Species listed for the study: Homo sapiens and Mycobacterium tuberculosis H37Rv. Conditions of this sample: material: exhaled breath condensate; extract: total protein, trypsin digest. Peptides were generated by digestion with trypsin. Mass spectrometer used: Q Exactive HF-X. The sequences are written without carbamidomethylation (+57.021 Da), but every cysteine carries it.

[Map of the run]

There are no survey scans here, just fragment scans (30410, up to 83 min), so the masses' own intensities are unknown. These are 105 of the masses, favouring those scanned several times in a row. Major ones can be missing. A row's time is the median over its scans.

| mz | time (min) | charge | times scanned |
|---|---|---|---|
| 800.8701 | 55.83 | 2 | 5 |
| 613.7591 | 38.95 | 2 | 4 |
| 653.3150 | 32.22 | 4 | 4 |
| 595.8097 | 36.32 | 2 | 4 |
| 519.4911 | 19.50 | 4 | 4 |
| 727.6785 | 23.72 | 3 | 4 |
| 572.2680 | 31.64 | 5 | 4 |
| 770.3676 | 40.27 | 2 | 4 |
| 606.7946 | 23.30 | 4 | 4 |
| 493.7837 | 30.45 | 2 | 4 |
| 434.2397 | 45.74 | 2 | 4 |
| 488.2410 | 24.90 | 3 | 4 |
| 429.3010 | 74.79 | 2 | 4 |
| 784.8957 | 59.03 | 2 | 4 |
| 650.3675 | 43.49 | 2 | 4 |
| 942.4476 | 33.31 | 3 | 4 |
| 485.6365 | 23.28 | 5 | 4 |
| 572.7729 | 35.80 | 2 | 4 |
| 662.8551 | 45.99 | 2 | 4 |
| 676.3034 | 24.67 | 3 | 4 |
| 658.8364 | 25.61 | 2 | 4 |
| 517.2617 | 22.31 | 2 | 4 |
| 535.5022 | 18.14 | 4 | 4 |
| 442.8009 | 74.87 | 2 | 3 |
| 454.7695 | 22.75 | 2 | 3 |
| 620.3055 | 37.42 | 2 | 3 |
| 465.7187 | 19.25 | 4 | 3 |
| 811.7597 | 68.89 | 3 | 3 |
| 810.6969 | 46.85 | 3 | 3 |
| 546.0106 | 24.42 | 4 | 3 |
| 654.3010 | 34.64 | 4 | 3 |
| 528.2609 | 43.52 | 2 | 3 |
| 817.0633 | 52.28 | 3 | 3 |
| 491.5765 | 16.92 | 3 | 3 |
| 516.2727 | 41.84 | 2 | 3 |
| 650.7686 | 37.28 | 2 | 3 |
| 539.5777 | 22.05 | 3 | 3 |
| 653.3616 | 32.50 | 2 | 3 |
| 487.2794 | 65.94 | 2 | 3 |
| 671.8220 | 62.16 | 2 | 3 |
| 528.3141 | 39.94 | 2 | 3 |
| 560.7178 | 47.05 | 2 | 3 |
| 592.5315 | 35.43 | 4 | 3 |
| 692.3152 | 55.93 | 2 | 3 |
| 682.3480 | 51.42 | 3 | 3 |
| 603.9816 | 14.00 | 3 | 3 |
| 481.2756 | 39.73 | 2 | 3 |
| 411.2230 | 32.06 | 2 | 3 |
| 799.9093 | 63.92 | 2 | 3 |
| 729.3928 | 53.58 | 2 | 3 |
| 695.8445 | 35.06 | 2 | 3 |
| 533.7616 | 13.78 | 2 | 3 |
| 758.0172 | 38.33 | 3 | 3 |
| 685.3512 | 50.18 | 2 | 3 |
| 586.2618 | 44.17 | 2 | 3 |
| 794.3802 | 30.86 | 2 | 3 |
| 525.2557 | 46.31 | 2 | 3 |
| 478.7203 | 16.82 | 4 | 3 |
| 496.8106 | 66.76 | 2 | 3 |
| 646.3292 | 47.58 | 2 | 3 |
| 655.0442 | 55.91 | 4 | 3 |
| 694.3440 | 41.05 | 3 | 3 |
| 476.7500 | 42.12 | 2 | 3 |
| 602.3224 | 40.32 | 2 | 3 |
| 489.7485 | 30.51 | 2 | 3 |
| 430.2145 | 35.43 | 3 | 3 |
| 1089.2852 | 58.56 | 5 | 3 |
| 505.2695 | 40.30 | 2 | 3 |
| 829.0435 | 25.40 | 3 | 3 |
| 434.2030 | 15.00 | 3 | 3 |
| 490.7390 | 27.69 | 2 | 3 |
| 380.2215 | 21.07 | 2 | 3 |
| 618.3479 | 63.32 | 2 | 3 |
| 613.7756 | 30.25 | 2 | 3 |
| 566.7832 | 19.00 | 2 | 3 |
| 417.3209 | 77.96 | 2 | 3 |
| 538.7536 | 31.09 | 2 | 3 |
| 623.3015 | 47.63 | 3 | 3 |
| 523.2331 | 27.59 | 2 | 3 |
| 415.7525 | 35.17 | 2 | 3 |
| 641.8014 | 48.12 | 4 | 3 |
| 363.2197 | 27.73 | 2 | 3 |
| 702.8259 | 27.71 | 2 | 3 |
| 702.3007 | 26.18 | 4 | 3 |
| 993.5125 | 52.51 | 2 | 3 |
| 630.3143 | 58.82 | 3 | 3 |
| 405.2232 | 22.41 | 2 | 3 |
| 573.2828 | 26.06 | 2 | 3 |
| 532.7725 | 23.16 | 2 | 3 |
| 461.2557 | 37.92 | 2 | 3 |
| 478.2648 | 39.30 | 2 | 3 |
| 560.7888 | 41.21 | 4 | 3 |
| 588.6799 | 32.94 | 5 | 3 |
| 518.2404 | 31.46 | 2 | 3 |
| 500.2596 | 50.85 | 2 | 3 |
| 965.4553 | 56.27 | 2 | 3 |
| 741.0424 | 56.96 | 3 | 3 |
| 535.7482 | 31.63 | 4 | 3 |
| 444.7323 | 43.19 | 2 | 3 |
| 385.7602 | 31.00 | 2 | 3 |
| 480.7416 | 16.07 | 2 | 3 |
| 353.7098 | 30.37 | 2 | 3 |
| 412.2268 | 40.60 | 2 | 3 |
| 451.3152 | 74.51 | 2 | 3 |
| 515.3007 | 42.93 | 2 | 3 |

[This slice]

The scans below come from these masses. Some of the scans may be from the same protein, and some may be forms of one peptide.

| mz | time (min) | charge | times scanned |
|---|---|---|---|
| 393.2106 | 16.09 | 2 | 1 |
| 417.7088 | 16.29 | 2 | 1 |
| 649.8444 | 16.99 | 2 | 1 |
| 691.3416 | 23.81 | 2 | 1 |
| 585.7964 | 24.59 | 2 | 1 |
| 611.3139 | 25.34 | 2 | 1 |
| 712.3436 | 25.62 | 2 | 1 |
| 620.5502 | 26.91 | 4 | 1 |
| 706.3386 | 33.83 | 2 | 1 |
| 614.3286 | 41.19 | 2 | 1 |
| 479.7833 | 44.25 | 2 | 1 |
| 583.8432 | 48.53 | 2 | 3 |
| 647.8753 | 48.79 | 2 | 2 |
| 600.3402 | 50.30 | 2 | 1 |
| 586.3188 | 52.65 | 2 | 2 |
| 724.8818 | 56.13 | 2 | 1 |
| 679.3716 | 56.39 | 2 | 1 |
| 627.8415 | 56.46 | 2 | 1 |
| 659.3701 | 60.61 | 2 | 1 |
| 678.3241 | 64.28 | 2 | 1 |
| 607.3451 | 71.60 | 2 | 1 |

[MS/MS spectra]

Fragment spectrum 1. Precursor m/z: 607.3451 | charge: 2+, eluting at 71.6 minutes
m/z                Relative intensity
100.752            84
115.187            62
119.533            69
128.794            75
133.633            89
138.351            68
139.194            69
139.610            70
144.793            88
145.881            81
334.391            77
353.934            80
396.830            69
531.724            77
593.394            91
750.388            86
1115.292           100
Ion assignments: y6 = 750.388
Hits: {"LPRPDKGKM[Oxidation]R": "45%"}
Source protein: Alpha-actinin-3 (ACTN3, Q08043, Homo sapiens), if the peptide is right

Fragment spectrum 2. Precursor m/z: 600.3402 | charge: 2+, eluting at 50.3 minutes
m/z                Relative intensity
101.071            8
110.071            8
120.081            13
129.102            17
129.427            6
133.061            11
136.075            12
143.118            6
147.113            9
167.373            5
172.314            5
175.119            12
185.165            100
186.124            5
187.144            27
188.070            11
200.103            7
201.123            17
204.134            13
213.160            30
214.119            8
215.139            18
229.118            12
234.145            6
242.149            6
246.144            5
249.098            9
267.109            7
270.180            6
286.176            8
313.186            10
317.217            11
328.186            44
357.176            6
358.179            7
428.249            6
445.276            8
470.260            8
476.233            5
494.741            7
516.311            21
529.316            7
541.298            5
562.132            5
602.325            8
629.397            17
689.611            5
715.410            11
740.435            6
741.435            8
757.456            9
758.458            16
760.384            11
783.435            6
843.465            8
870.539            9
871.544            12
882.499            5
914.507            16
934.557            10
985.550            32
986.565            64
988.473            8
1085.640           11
Ion assignments: y1 = 175.119 | y5 = 602.325 | y6 = 715.410 | y7 = 843.465 | y8 = 914.507 | y9 = 985.550 | b2 = 215.139 | b3 = 286.176 | b8 = 783.435 | y10-NH3^2+ = 541.298 | a2 = 187.144 | immonium Q = 101.071
Hits: {"TLAAQLANELR": "99%"}
Source protein: UvrABC system protein B (uvrB, P9WFC7)
Another precursor seems to contribute: IVDIQLAQLGK (2+, m/z 599.36): y1 = 147.113 | y2 = 204.134 | b2 = 213.160 | y3 = 317.217 | b3 = 328.186 | y4 = 445.276 | y5 = 516.311 | y6 = 629.397 | y7 = 757.456 | y8 = 870.539

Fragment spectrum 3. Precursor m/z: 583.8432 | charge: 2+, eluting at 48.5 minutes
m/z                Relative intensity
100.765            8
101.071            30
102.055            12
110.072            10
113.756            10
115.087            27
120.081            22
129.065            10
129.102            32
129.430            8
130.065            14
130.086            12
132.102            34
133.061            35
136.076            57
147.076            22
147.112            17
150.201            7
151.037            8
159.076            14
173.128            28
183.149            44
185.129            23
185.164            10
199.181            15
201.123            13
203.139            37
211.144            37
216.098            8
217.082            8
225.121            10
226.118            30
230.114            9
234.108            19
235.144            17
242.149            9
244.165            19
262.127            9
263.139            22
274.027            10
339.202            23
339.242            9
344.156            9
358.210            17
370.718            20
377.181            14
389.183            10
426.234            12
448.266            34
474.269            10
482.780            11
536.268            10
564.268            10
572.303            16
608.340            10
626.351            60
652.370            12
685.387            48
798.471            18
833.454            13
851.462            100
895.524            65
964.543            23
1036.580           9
Ion assignments: y1 = 147.112 | y2 = 244.165 | y3 = 358.210 | y5 = 572.303 | y6 = 685.387 | y7 = 798.471 | y8 = 895.524 | y8^2+ = 448.266 | b2 = 159.076 | y1-H2O = 129.102 | y1-NH3 = 130.086
Hits: {"TGIPLLVDNPK": "99%"}
Source protein: Type III pantothenate kinase (coaX, P9WPA1)

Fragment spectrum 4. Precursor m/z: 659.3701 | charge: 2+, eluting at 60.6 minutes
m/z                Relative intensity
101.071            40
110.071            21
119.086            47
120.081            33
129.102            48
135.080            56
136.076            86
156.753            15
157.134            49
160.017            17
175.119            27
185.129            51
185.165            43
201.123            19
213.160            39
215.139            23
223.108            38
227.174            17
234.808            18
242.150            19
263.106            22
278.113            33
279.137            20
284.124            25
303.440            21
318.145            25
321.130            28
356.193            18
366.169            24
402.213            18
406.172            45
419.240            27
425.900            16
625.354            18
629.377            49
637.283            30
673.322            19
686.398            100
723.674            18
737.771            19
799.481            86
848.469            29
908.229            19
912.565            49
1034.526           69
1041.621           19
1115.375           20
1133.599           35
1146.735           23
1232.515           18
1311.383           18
Ion assignments: y1 = 175.119 | y3 = 419.240 | y5 = 629.377 | y6 = 686.398 | y7 = 799.481 | y8 = 912.565 | b2 = 278.113 | b3 = 406.172 | y3-NH3 = 402.213 | int. NQL = 356.193 | immonium Q = 101.071 | immonium F = 120.081 | immonium Y = 136.076
Hits: {"YNQLLGPLPFR": "99%"}
Source protein: PGL/p-HBAD biosynthesis rhamnosyltransferase (Rv2962c, P9WN09)

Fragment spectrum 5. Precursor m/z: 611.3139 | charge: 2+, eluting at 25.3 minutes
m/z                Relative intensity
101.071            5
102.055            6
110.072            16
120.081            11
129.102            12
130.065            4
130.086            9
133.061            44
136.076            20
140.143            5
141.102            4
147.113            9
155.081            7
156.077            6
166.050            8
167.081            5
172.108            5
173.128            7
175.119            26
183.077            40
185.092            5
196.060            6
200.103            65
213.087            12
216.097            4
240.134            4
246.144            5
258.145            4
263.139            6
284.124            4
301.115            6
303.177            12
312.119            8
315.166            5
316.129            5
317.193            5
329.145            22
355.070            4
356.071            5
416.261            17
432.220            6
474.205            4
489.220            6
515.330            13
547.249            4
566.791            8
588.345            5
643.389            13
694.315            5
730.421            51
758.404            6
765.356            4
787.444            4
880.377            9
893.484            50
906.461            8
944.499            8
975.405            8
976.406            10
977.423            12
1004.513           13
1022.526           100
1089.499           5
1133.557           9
Ion assignments: y1 = 175.119 | y2 = 303.177 | y3 = 416.261 | y4 = 515.330 | y5 = 643.389 | y6 = 730.421 | y7 = 893.484 | y8 = 1022.526 | b2 = 200.103 | b3 = 329.145 | y8-H2O = 1004.513 | y9-NH3 = 1133.557 | y9-H2O^2+ = 566.791 | b2-NH3 = 183.077 | b3-NH3 = 312.119 | a2 = 172.108 | int. SQ = 216.097 | int. SQV = 315.166 | immonium Q = 101.071 | immonium E = 102.055 | immonium Y = 136.076
Hits: {"AQEYSQVLQR": "99%"}
Source protein: ESX-1 secretion-associated protein EspK (espK, P9WJC1)

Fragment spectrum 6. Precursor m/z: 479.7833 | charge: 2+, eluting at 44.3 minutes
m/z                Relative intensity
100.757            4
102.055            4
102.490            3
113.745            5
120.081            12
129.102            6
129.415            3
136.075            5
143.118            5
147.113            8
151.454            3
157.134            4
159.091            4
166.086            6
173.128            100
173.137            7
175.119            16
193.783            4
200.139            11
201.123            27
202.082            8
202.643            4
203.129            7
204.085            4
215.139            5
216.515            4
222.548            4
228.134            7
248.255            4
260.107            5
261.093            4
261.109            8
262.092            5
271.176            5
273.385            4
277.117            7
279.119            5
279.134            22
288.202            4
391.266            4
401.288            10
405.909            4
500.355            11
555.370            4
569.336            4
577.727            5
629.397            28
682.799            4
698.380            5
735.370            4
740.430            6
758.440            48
Ion assignments: y1 = 175.119 | y2 = 288.202 | y3 = 401.288 | y4 = 500.355 | y5 = 629.397 | y6 = 758.440 | b2 = 201.123 | y2-NH3 = 271.176 | y6-H2O = 740.430 | a2 = 173.128 | immonium E = 102.055
Hits: {"SLEEVLIR": "99%"}
Source protein: ATP-dependent DNA helicase UvrD1 (uvrD1, P9WMQ1)

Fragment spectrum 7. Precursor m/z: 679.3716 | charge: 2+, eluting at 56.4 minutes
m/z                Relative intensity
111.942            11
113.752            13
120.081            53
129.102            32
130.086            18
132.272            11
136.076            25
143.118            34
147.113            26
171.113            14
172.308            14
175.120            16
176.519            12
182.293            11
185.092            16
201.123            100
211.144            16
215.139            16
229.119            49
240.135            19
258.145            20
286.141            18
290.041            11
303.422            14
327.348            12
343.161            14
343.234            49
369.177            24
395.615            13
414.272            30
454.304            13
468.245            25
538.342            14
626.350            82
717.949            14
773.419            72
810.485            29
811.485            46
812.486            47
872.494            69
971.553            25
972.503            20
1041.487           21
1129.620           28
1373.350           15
Ion assignments: y1 = 147.113 | y3 = 343.234 | y4 = 414.272 | y6 = 626.350 | y7 = 773.419 | y8 = 872.494 | y9 = 971.553 | y11 = 1129.620 | b2 = 229.119 | b3 = 286.141 | y1-H2O = 129.102 | y1-NH3 = 130.086 | b4-H2O = 369.177 | b5-H2O = 468.245 | a2 = 201.123 | a3 = 258.145 | int. IG-CO = 143.118 | int. IG = 171.113 | immonium F = 120.081
Hits: {"DIGTVVFPDAPVK": "99%"}
Source protein: Cytidylate kinase (cmk, P9WPA9)

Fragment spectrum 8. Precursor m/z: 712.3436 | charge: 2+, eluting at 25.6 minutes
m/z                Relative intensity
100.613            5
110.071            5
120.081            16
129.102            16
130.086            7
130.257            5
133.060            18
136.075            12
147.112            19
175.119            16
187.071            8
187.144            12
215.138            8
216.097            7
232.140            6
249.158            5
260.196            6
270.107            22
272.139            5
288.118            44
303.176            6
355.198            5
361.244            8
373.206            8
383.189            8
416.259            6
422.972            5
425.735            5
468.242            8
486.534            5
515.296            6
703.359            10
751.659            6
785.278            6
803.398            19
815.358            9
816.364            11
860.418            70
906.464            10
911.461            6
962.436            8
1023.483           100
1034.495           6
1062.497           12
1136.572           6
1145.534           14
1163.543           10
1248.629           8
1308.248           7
Ion assignments: y1 = 175.119 | y2 = 303.176 | y3 = 416.259 | y7 = 803.398 | y8 = 860.418 | y9 = 1023.483 | y10 = 1136.572 | b2 = 187.071 | b3 = 288.118 | b3-H2O = 270.107 | b4-H2O = 383.189 | int. TI-CO = 187.144 | int. TI = 215.138 | immonium Y = 136.075
Hits: {"ADTIYGGSNEIQR": "99%"}
Source protein: Acyl-CoA dehydrogenase IpdE1 (ipdE1, I6Y3V5)

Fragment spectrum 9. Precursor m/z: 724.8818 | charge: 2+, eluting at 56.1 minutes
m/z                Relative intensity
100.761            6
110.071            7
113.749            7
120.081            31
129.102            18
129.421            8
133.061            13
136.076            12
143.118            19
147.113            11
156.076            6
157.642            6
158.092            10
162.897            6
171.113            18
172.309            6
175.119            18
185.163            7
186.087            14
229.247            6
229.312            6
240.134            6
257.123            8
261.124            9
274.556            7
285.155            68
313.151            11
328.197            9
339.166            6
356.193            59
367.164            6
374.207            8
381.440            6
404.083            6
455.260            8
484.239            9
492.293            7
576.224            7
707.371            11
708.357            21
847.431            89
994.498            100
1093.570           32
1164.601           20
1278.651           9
Ion assignments: y1 = 175.119 | y4 = 492.293 | y7 = 847.431 | y8 = 994.498 | y9 = 1093.570 | y10 = 1164.601 | y11 = 1278.651 | b2 = 171.113 | b3 = 285.155 | b4 = 356.193 | b5 = 455.260 | y1-NH3 = 158.092 | b4-NH3 = 339.166 | a2 = 143.118 | a4 = 328.197 | int. NA = 186.087 | immonium F = 120.081
Hits: {"AVNAVFPEEAVFR": "99%"}
Source protein: Glucose-6-phosphate 1-dehydrogenase 2 (zwf2, P9WN73)

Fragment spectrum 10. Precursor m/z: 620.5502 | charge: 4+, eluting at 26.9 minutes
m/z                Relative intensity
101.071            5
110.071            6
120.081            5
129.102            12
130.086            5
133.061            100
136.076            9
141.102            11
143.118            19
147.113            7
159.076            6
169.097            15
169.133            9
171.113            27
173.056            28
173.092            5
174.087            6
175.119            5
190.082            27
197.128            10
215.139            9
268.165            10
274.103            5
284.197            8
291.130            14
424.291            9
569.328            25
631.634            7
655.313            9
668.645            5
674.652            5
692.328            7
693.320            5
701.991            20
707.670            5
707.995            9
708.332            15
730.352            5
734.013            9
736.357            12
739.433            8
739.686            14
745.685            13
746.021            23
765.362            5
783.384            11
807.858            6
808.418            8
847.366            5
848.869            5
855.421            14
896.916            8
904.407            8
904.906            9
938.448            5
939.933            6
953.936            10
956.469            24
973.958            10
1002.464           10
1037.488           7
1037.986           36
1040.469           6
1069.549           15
Ion assignments: none made
Hits: unknown

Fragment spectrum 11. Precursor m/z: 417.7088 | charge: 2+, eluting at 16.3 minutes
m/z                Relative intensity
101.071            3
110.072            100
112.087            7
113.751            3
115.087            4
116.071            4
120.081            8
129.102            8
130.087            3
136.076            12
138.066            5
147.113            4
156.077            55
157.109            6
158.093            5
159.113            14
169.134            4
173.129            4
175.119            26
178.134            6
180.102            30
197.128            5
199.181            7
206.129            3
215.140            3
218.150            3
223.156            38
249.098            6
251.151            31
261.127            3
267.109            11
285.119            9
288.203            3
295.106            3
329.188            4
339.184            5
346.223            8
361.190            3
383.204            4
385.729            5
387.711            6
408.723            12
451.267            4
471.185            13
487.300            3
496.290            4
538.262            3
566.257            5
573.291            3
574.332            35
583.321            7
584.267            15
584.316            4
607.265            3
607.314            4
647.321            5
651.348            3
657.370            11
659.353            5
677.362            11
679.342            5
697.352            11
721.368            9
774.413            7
Ion assignments: y1 = 156.077 | y2 = 285.119 | y4 = 471.185 | y5 = 584.267 | y6 = 697.352 | b2 = 251.151 | b6 = 679.342 | y1-H2O = 138.066 | y2-H2O = 267.109 | y5-H2O = 566.257 | b3-H2O = 346.223 | a2 = 223.156 | a6 = 651.348 | immonium H = 110.072
Hits: {"HLLGEEH": "99%"}
Source protein: Putative aminoglycoside phosphotransferase (Rv3168, P9WI99)

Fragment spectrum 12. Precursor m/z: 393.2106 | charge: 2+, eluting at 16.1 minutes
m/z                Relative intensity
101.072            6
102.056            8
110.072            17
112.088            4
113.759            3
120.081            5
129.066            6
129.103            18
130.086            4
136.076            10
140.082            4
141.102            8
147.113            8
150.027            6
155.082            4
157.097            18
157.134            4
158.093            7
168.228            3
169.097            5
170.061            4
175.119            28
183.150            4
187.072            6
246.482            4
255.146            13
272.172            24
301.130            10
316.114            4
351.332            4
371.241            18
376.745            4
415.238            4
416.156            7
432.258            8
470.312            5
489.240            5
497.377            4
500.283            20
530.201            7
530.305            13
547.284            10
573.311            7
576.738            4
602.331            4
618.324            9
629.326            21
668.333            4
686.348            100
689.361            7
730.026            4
Ion assignments: y1 = 175.119 | y2 = 272.172 | y3 = 371.241 | y4 = 500.283 | y5 = 629.326 | y6 = 686.348 | b2 = 157.097 | y1-NH3 = 158.093 | y2-NH3 = 255.146 | y6-H2O = 668.333 | a2 = 129.103 | int. GE = 187.072 | int. GEE = 316.114 | immonium E = 102.056 | immonium R-NH3 = 112.088
Hits: {"VGEEVPR": "99%"}
Source protein: UvrABC system protein B (uvrB, P9WFC7)

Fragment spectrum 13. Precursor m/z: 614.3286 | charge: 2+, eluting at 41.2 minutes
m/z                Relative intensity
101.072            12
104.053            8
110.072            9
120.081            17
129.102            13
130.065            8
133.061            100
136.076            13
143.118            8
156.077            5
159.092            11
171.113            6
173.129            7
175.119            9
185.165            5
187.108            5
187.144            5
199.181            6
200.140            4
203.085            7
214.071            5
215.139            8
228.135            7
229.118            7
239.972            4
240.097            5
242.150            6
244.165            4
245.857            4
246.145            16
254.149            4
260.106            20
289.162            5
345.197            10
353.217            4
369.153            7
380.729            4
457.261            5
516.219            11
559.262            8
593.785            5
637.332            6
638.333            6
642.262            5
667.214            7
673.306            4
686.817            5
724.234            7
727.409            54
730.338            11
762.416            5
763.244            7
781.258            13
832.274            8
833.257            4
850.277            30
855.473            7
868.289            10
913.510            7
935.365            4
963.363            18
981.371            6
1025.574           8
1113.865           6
Ion assignments: y1 = 175.119 | y3 = 289.162 | y7 = 727.409 | y8 = 855.473 | y10 = 1025.574 | b2 = 203.085 | b3 = 260.106 | immonium Q = 101.072 | immonium M = 104.053
Hits: {"MAGLQPLVEGGR": "99%"}
Source protein: Steroid 3-ketoacyl-CoA thiolase FadA6 (fadA6, I6XHJ3)

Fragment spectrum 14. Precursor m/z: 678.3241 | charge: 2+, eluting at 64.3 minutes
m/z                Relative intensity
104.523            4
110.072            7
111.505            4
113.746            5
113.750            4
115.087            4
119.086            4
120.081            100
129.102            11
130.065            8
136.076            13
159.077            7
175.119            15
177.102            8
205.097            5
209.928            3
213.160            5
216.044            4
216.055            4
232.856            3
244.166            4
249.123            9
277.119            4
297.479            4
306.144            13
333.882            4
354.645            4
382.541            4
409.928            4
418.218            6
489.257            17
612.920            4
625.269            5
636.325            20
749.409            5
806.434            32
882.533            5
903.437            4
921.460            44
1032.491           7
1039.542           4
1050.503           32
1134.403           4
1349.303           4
Ion assignments: y1 = 175.119 | y3 = 418.218 | y4 = 489.257 | y5 = 636.325 | y6 = 749.409 | y7 = 806.434 | y8 = 921.460 | y9 = 1050.503 | b2 = 159.077 | b3 = 306.144 | y8-H2O = 903.437 | y9-H2O = 1032.491 | int. GF-CO = 177.102 | int. GF = 205.097 | int. FE-CO = 249.123 | int. FE = 277.119 | immonium F = 120.081
Hits: {"TGFEDGLFAGWR": "99%"}
Source protein: 3-isopropylmalate dehydratase small subunit (leuD, P9WK95)

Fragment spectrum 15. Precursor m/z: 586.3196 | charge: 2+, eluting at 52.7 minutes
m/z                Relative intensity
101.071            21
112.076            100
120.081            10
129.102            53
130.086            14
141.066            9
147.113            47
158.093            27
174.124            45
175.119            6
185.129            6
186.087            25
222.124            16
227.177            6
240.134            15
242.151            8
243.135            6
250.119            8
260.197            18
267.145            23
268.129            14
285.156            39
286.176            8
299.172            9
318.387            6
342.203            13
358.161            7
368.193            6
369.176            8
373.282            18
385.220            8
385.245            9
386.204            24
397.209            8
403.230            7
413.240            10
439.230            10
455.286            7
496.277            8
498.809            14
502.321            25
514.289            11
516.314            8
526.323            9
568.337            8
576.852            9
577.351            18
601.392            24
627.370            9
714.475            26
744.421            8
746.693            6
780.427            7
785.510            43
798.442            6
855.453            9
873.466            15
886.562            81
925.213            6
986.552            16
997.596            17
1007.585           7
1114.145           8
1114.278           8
Ion assignments: y1 = 147.113 | y3 = 403.230 | y4 = 516.314 | y6 = 744.421 | y7 = 873.466 | y8 = 986.552 | b2 = 186.087 | b3 = 299.172 | y1-H2O = 129.102 | y1-NH3 = 130.086 | y3-H2O = 385.220 | y3-NH3 = 386.204 | y7-H2O = 855.453 | a2 = 158.093 | immonium Q = 101.071
Hits: {"NALEDLLQQK": "99%"}
Source protein: ESX-1 secretion-associated protein EspK (espK, P9WJC1)

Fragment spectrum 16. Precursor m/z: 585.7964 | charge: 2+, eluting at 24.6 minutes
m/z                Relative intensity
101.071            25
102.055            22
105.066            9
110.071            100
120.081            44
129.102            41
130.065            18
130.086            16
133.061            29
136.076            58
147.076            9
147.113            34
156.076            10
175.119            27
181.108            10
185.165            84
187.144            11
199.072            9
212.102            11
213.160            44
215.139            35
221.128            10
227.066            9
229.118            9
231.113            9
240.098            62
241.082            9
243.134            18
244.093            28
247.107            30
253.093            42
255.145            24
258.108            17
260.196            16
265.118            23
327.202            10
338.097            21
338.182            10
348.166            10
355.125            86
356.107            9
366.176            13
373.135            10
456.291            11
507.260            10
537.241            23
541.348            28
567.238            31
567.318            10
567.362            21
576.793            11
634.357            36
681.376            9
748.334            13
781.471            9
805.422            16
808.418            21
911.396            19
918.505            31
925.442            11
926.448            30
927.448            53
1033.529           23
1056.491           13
Ion assignments: y1 = 147.113 | y2 = 260.196 | y6 = 634.357 | y8 = 805.422 | y9 = 918.505 | y10 = 1033.529 | b2 = 253.093 | b3 = 366.176 | b5 = 537.241 | b8 = 748.334 | b9 = 911.396 | y1-H2O = 129.102 | y1-NH3 = 130.086 | b3-H2O = 348.166 | a3 = 338.182 | parent-H2O^2+ = 576.793 | int. PGG = 212.102 | immonium H = 110.071 | immonium Y = 136.076
Hits: {"HDLGNPGGYLK": "99%"}
Source protein: UTP--glucose-1-phosphate uridylyltransferase (galU, O05576)

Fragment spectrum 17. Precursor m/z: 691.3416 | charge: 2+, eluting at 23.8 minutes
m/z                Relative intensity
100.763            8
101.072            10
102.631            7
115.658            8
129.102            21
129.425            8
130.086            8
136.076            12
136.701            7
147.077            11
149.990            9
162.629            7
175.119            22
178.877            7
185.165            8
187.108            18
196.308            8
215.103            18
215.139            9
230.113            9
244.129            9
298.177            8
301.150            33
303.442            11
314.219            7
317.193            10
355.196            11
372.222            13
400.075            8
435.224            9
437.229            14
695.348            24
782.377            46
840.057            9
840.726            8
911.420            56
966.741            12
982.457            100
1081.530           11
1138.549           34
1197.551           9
Ion assignments: y1 = 175.119 | y3 = 317.193 | y7 = 695.348 | y8 = 782.377 | y9 = 911.420 | y10 = 982.457 | y11 = 1081.530 | y12 = 1138.549 | b3 = 244.129 | b4 = 301.150 | immonium Y = 136.076
Hits: {"SGVGVAESGASYAAR": "99%"}
Source protein: PE family immunomodulator PE15 (PE15, P9WIH1)

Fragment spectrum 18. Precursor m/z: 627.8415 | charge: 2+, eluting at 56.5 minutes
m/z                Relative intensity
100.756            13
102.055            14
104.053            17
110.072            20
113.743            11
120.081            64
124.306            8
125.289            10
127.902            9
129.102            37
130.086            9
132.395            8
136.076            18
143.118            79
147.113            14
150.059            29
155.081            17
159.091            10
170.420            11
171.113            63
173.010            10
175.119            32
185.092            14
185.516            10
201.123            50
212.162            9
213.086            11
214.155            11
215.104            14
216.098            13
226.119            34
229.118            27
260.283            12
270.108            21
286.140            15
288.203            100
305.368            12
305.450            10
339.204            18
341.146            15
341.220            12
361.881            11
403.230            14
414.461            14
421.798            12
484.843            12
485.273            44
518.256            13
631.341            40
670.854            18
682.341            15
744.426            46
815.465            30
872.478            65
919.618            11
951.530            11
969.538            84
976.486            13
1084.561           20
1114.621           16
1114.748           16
Ion assignments: y1 = 175.119 | y2 = 288.203 | y3 = 403.230 | y4 = 518.256 | y5 = 631.341 | y6 = 744.426 | y7 = 815.465 | y8 = 872.478 | y9 = 969.538 | y9^2+ = 485.273 | y10 = 1084.561 | b2 = 171.113 | b3 = 286.140 | y9-H2O = 951.530 | a2 = 143.118 | int. PG = 155.081 | int. DP-CO = 185.092 | int. ID-CO = 201.123 | int. DP = 213.086 | int. VD = 215.104 | int. PGA = 226.119 | int. ID = 229.118 | int. DPG = 270.108 | int. PGAL = 339.204 | int. DPGA = 341.146
Hits: {"AVDPGALIDDIR": "90%"}
Source protein: Cyclic pyranopterin monophosphate synthase 2 (moaC2, P9WJR7)

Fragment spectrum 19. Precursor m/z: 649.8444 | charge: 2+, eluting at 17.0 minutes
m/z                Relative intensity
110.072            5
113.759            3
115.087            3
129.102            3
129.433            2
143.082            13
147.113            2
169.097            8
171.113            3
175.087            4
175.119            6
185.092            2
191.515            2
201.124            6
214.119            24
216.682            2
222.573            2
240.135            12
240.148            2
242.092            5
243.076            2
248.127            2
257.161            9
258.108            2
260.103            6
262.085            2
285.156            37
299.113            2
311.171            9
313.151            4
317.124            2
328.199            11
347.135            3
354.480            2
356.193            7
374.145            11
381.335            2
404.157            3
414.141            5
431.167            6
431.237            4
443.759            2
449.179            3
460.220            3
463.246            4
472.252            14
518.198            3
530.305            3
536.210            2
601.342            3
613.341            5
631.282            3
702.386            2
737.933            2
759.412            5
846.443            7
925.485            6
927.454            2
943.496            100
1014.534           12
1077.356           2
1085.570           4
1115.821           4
Ion assignments: y1 = 175.119 | y5 = 431.237 | y6 = 530.305 | y7 = 601.342 | y8 = 702.386 | y9 = 759.412 | y10 = 846.443 | y11 = 943.496 | y11^2+ = 472.252 | y12 = 1014.534 | y13 = 1085.570 | b2 = 143.082 | b3 = 214.119 | b4 = 285.156 | b5 = 356.193 | y11-H2O^2+ = 463.246 | a2 = 115.087 | a4 = 257.161 | a5 = 328.199 | int. AP = 169.097 | int. AV = 171.113 | int. PS = 185.092 | int. AAP = 240.135 | int. AAAP = 311.171 | int. APSG = 313.151
Hits: {"AAAAAPSGTAVGAGAR": "99%"}
Source protein: ESX-1 secretion-associated protein EspK (espK, P9WJC1)

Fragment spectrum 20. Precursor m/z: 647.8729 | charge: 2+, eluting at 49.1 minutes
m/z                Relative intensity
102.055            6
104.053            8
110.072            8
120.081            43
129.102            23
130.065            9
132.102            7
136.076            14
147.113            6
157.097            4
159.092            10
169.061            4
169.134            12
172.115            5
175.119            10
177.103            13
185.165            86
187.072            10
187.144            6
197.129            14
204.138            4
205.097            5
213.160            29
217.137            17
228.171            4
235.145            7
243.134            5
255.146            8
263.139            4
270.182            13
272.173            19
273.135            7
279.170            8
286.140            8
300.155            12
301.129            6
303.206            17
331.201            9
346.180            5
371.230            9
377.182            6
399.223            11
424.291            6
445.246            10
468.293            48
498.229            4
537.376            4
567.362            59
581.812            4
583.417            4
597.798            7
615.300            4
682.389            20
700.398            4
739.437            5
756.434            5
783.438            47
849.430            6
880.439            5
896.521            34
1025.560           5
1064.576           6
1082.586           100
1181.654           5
Ion assignments: y1 = 175.119 | y2 = 272.173 | y4 = 468.293 | y5 = 567.362 | y6 = 682.389 | y7 = 783.438 | y8 = 896.521 | y9 = 1025.560 | y10 = 1082.586 | y11 = 1181.654 | b2 = 213.160 | b3 = 270.182 | b4 = 399.223 | y2-NH3 = 255.146 | y10-H2O = 1064.576 | a2 = 185.165 | a4 = 371.230 | int. VG-CO = 129.102 | int. VG = 157.097 | int. GE-H2O = 169.061 | int. VP-CO = 169.134 | int. GE = 187.072 | int. VP = 197.129 | int. EL = 243.134 | int. VGE = 286.140 | int. GEL = 300.155 | immonium E = 102.055
Hits: {"LVGELTDVPVPR": "99%"}
Source protein: Putative aminoglycoside phosphotransferase (Rv3168, P9WI99)

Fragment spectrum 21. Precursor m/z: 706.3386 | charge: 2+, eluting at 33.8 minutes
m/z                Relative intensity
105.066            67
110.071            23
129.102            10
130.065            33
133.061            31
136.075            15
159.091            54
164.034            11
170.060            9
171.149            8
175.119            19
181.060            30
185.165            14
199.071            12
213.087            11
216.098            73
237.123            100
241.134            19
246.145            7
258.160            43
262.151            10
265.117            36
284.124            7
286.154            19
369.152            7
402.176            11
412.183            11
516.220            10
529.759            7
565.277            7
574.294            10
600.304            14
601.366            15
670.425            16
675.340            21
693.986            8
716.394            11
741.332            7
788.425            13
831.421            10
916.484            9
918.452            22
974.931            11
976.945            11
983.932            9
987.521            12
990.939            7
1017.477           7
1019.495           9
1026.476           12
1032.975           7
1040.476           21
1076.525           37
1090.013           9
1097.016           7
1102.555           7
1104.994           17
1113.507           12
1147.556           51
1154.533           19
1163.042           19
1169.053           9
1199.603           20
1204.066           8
Ion assignments: y1 = 175.119 | y5 = 601.366 | y6 = 716.394 | y7 = 831.421 | y8 = 918.452 | y9 = 1019.495 | y10 = 1076.525 | y11 = 1147.556 | b2 = 265.117 | y10-H2O^2+ = 529.759 | y11-H2O^2+ = 565.277 | a2 = 237.123 | immonium Y = 136.075
Hits: {"TYAGTSDDAELLR": "99%"}
Source protein: Mycothiol acetyltransferase (mshD, P9WJM7)

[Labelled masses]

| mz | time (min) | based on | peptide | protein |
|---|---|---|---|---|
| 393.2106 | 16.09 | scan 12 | VGEEVPR | uvrB |
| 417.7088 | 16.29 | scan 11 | HLLGEEH | Rv3168 |
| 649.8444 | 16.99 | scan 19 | AAAAAPSGTAVGAGAR | espK |
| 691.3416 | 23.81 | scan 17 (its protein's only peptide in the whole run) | SGVGVAESGASYAAR | PE15 (rests on one peptide) |
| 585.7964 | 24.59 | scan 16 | HDLGNPGGYLK | galU |
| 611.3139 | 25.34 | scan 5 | AQEYSQVLQR | espK |
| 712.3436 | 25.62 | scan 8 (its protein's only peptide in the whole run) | ADTIYGGSNEIQR | ipdE1 (rests on one peptide) |
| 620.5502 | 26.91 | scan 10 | unknown | - |
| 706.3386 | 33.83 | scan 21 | TYAGTSDDAELLR | mshD |
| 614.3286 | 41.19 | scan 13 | MAGLQPLVEGGR | fadA6 |
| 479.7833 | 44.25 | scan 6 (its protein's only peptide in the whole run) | SLEEVLIR | uvrD1 (rests on one peptide) |
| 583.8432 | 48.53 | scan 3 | TGIPLLVDNPK | coaX |
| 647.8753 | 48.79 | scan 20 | LVGELTDVPVPR | Rv3168 |
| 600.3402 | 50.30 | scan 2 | TLAAQLANELR | uvrB |
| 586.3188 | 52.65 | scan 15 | NALEDLLQQK | espK |
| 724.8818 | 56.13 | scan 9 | AVNAVFPEEAVFR | zwf2 |
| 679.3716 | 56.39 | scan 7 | DIGTVVFPDAPVK | cmk |
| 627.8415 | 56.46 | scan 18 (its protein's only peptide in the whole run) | AVDPGALIDDIR | moaC2 (rests on one peptide) |
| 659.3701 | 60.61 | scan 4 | YNQLLGPLPFR | Rv2962c |
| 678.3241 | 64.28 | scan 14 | TGFEDGLFAGWR | leuD |
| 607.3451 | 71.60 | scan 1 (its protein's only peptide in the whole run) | LPRPDKGKM[Oxidation]R (only a guess) | ACTN3, if the peptide is right (rests on one peptide) |

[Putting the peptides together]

- Scans 2 and 12: 2 peptides of UvrABC system protein B (uvrB, P9WFC7). These scans cover residues 91-101 and 186-192 of its 719 residues.
- Scans 5, 15 and 19: 3 peptides of ESX-1 secretion-associated protein EspK (espK, P9WJC1). These scans cover residues 32-41, 171-180 and 375-390 of its 729 residues.
- Scans 11 and 20: 2 peptides of Putative aminoglycoside phosphotransferase (Rv3168, P9WI99). These scans cover residues 104-115 and 372-378 of its 378 residues.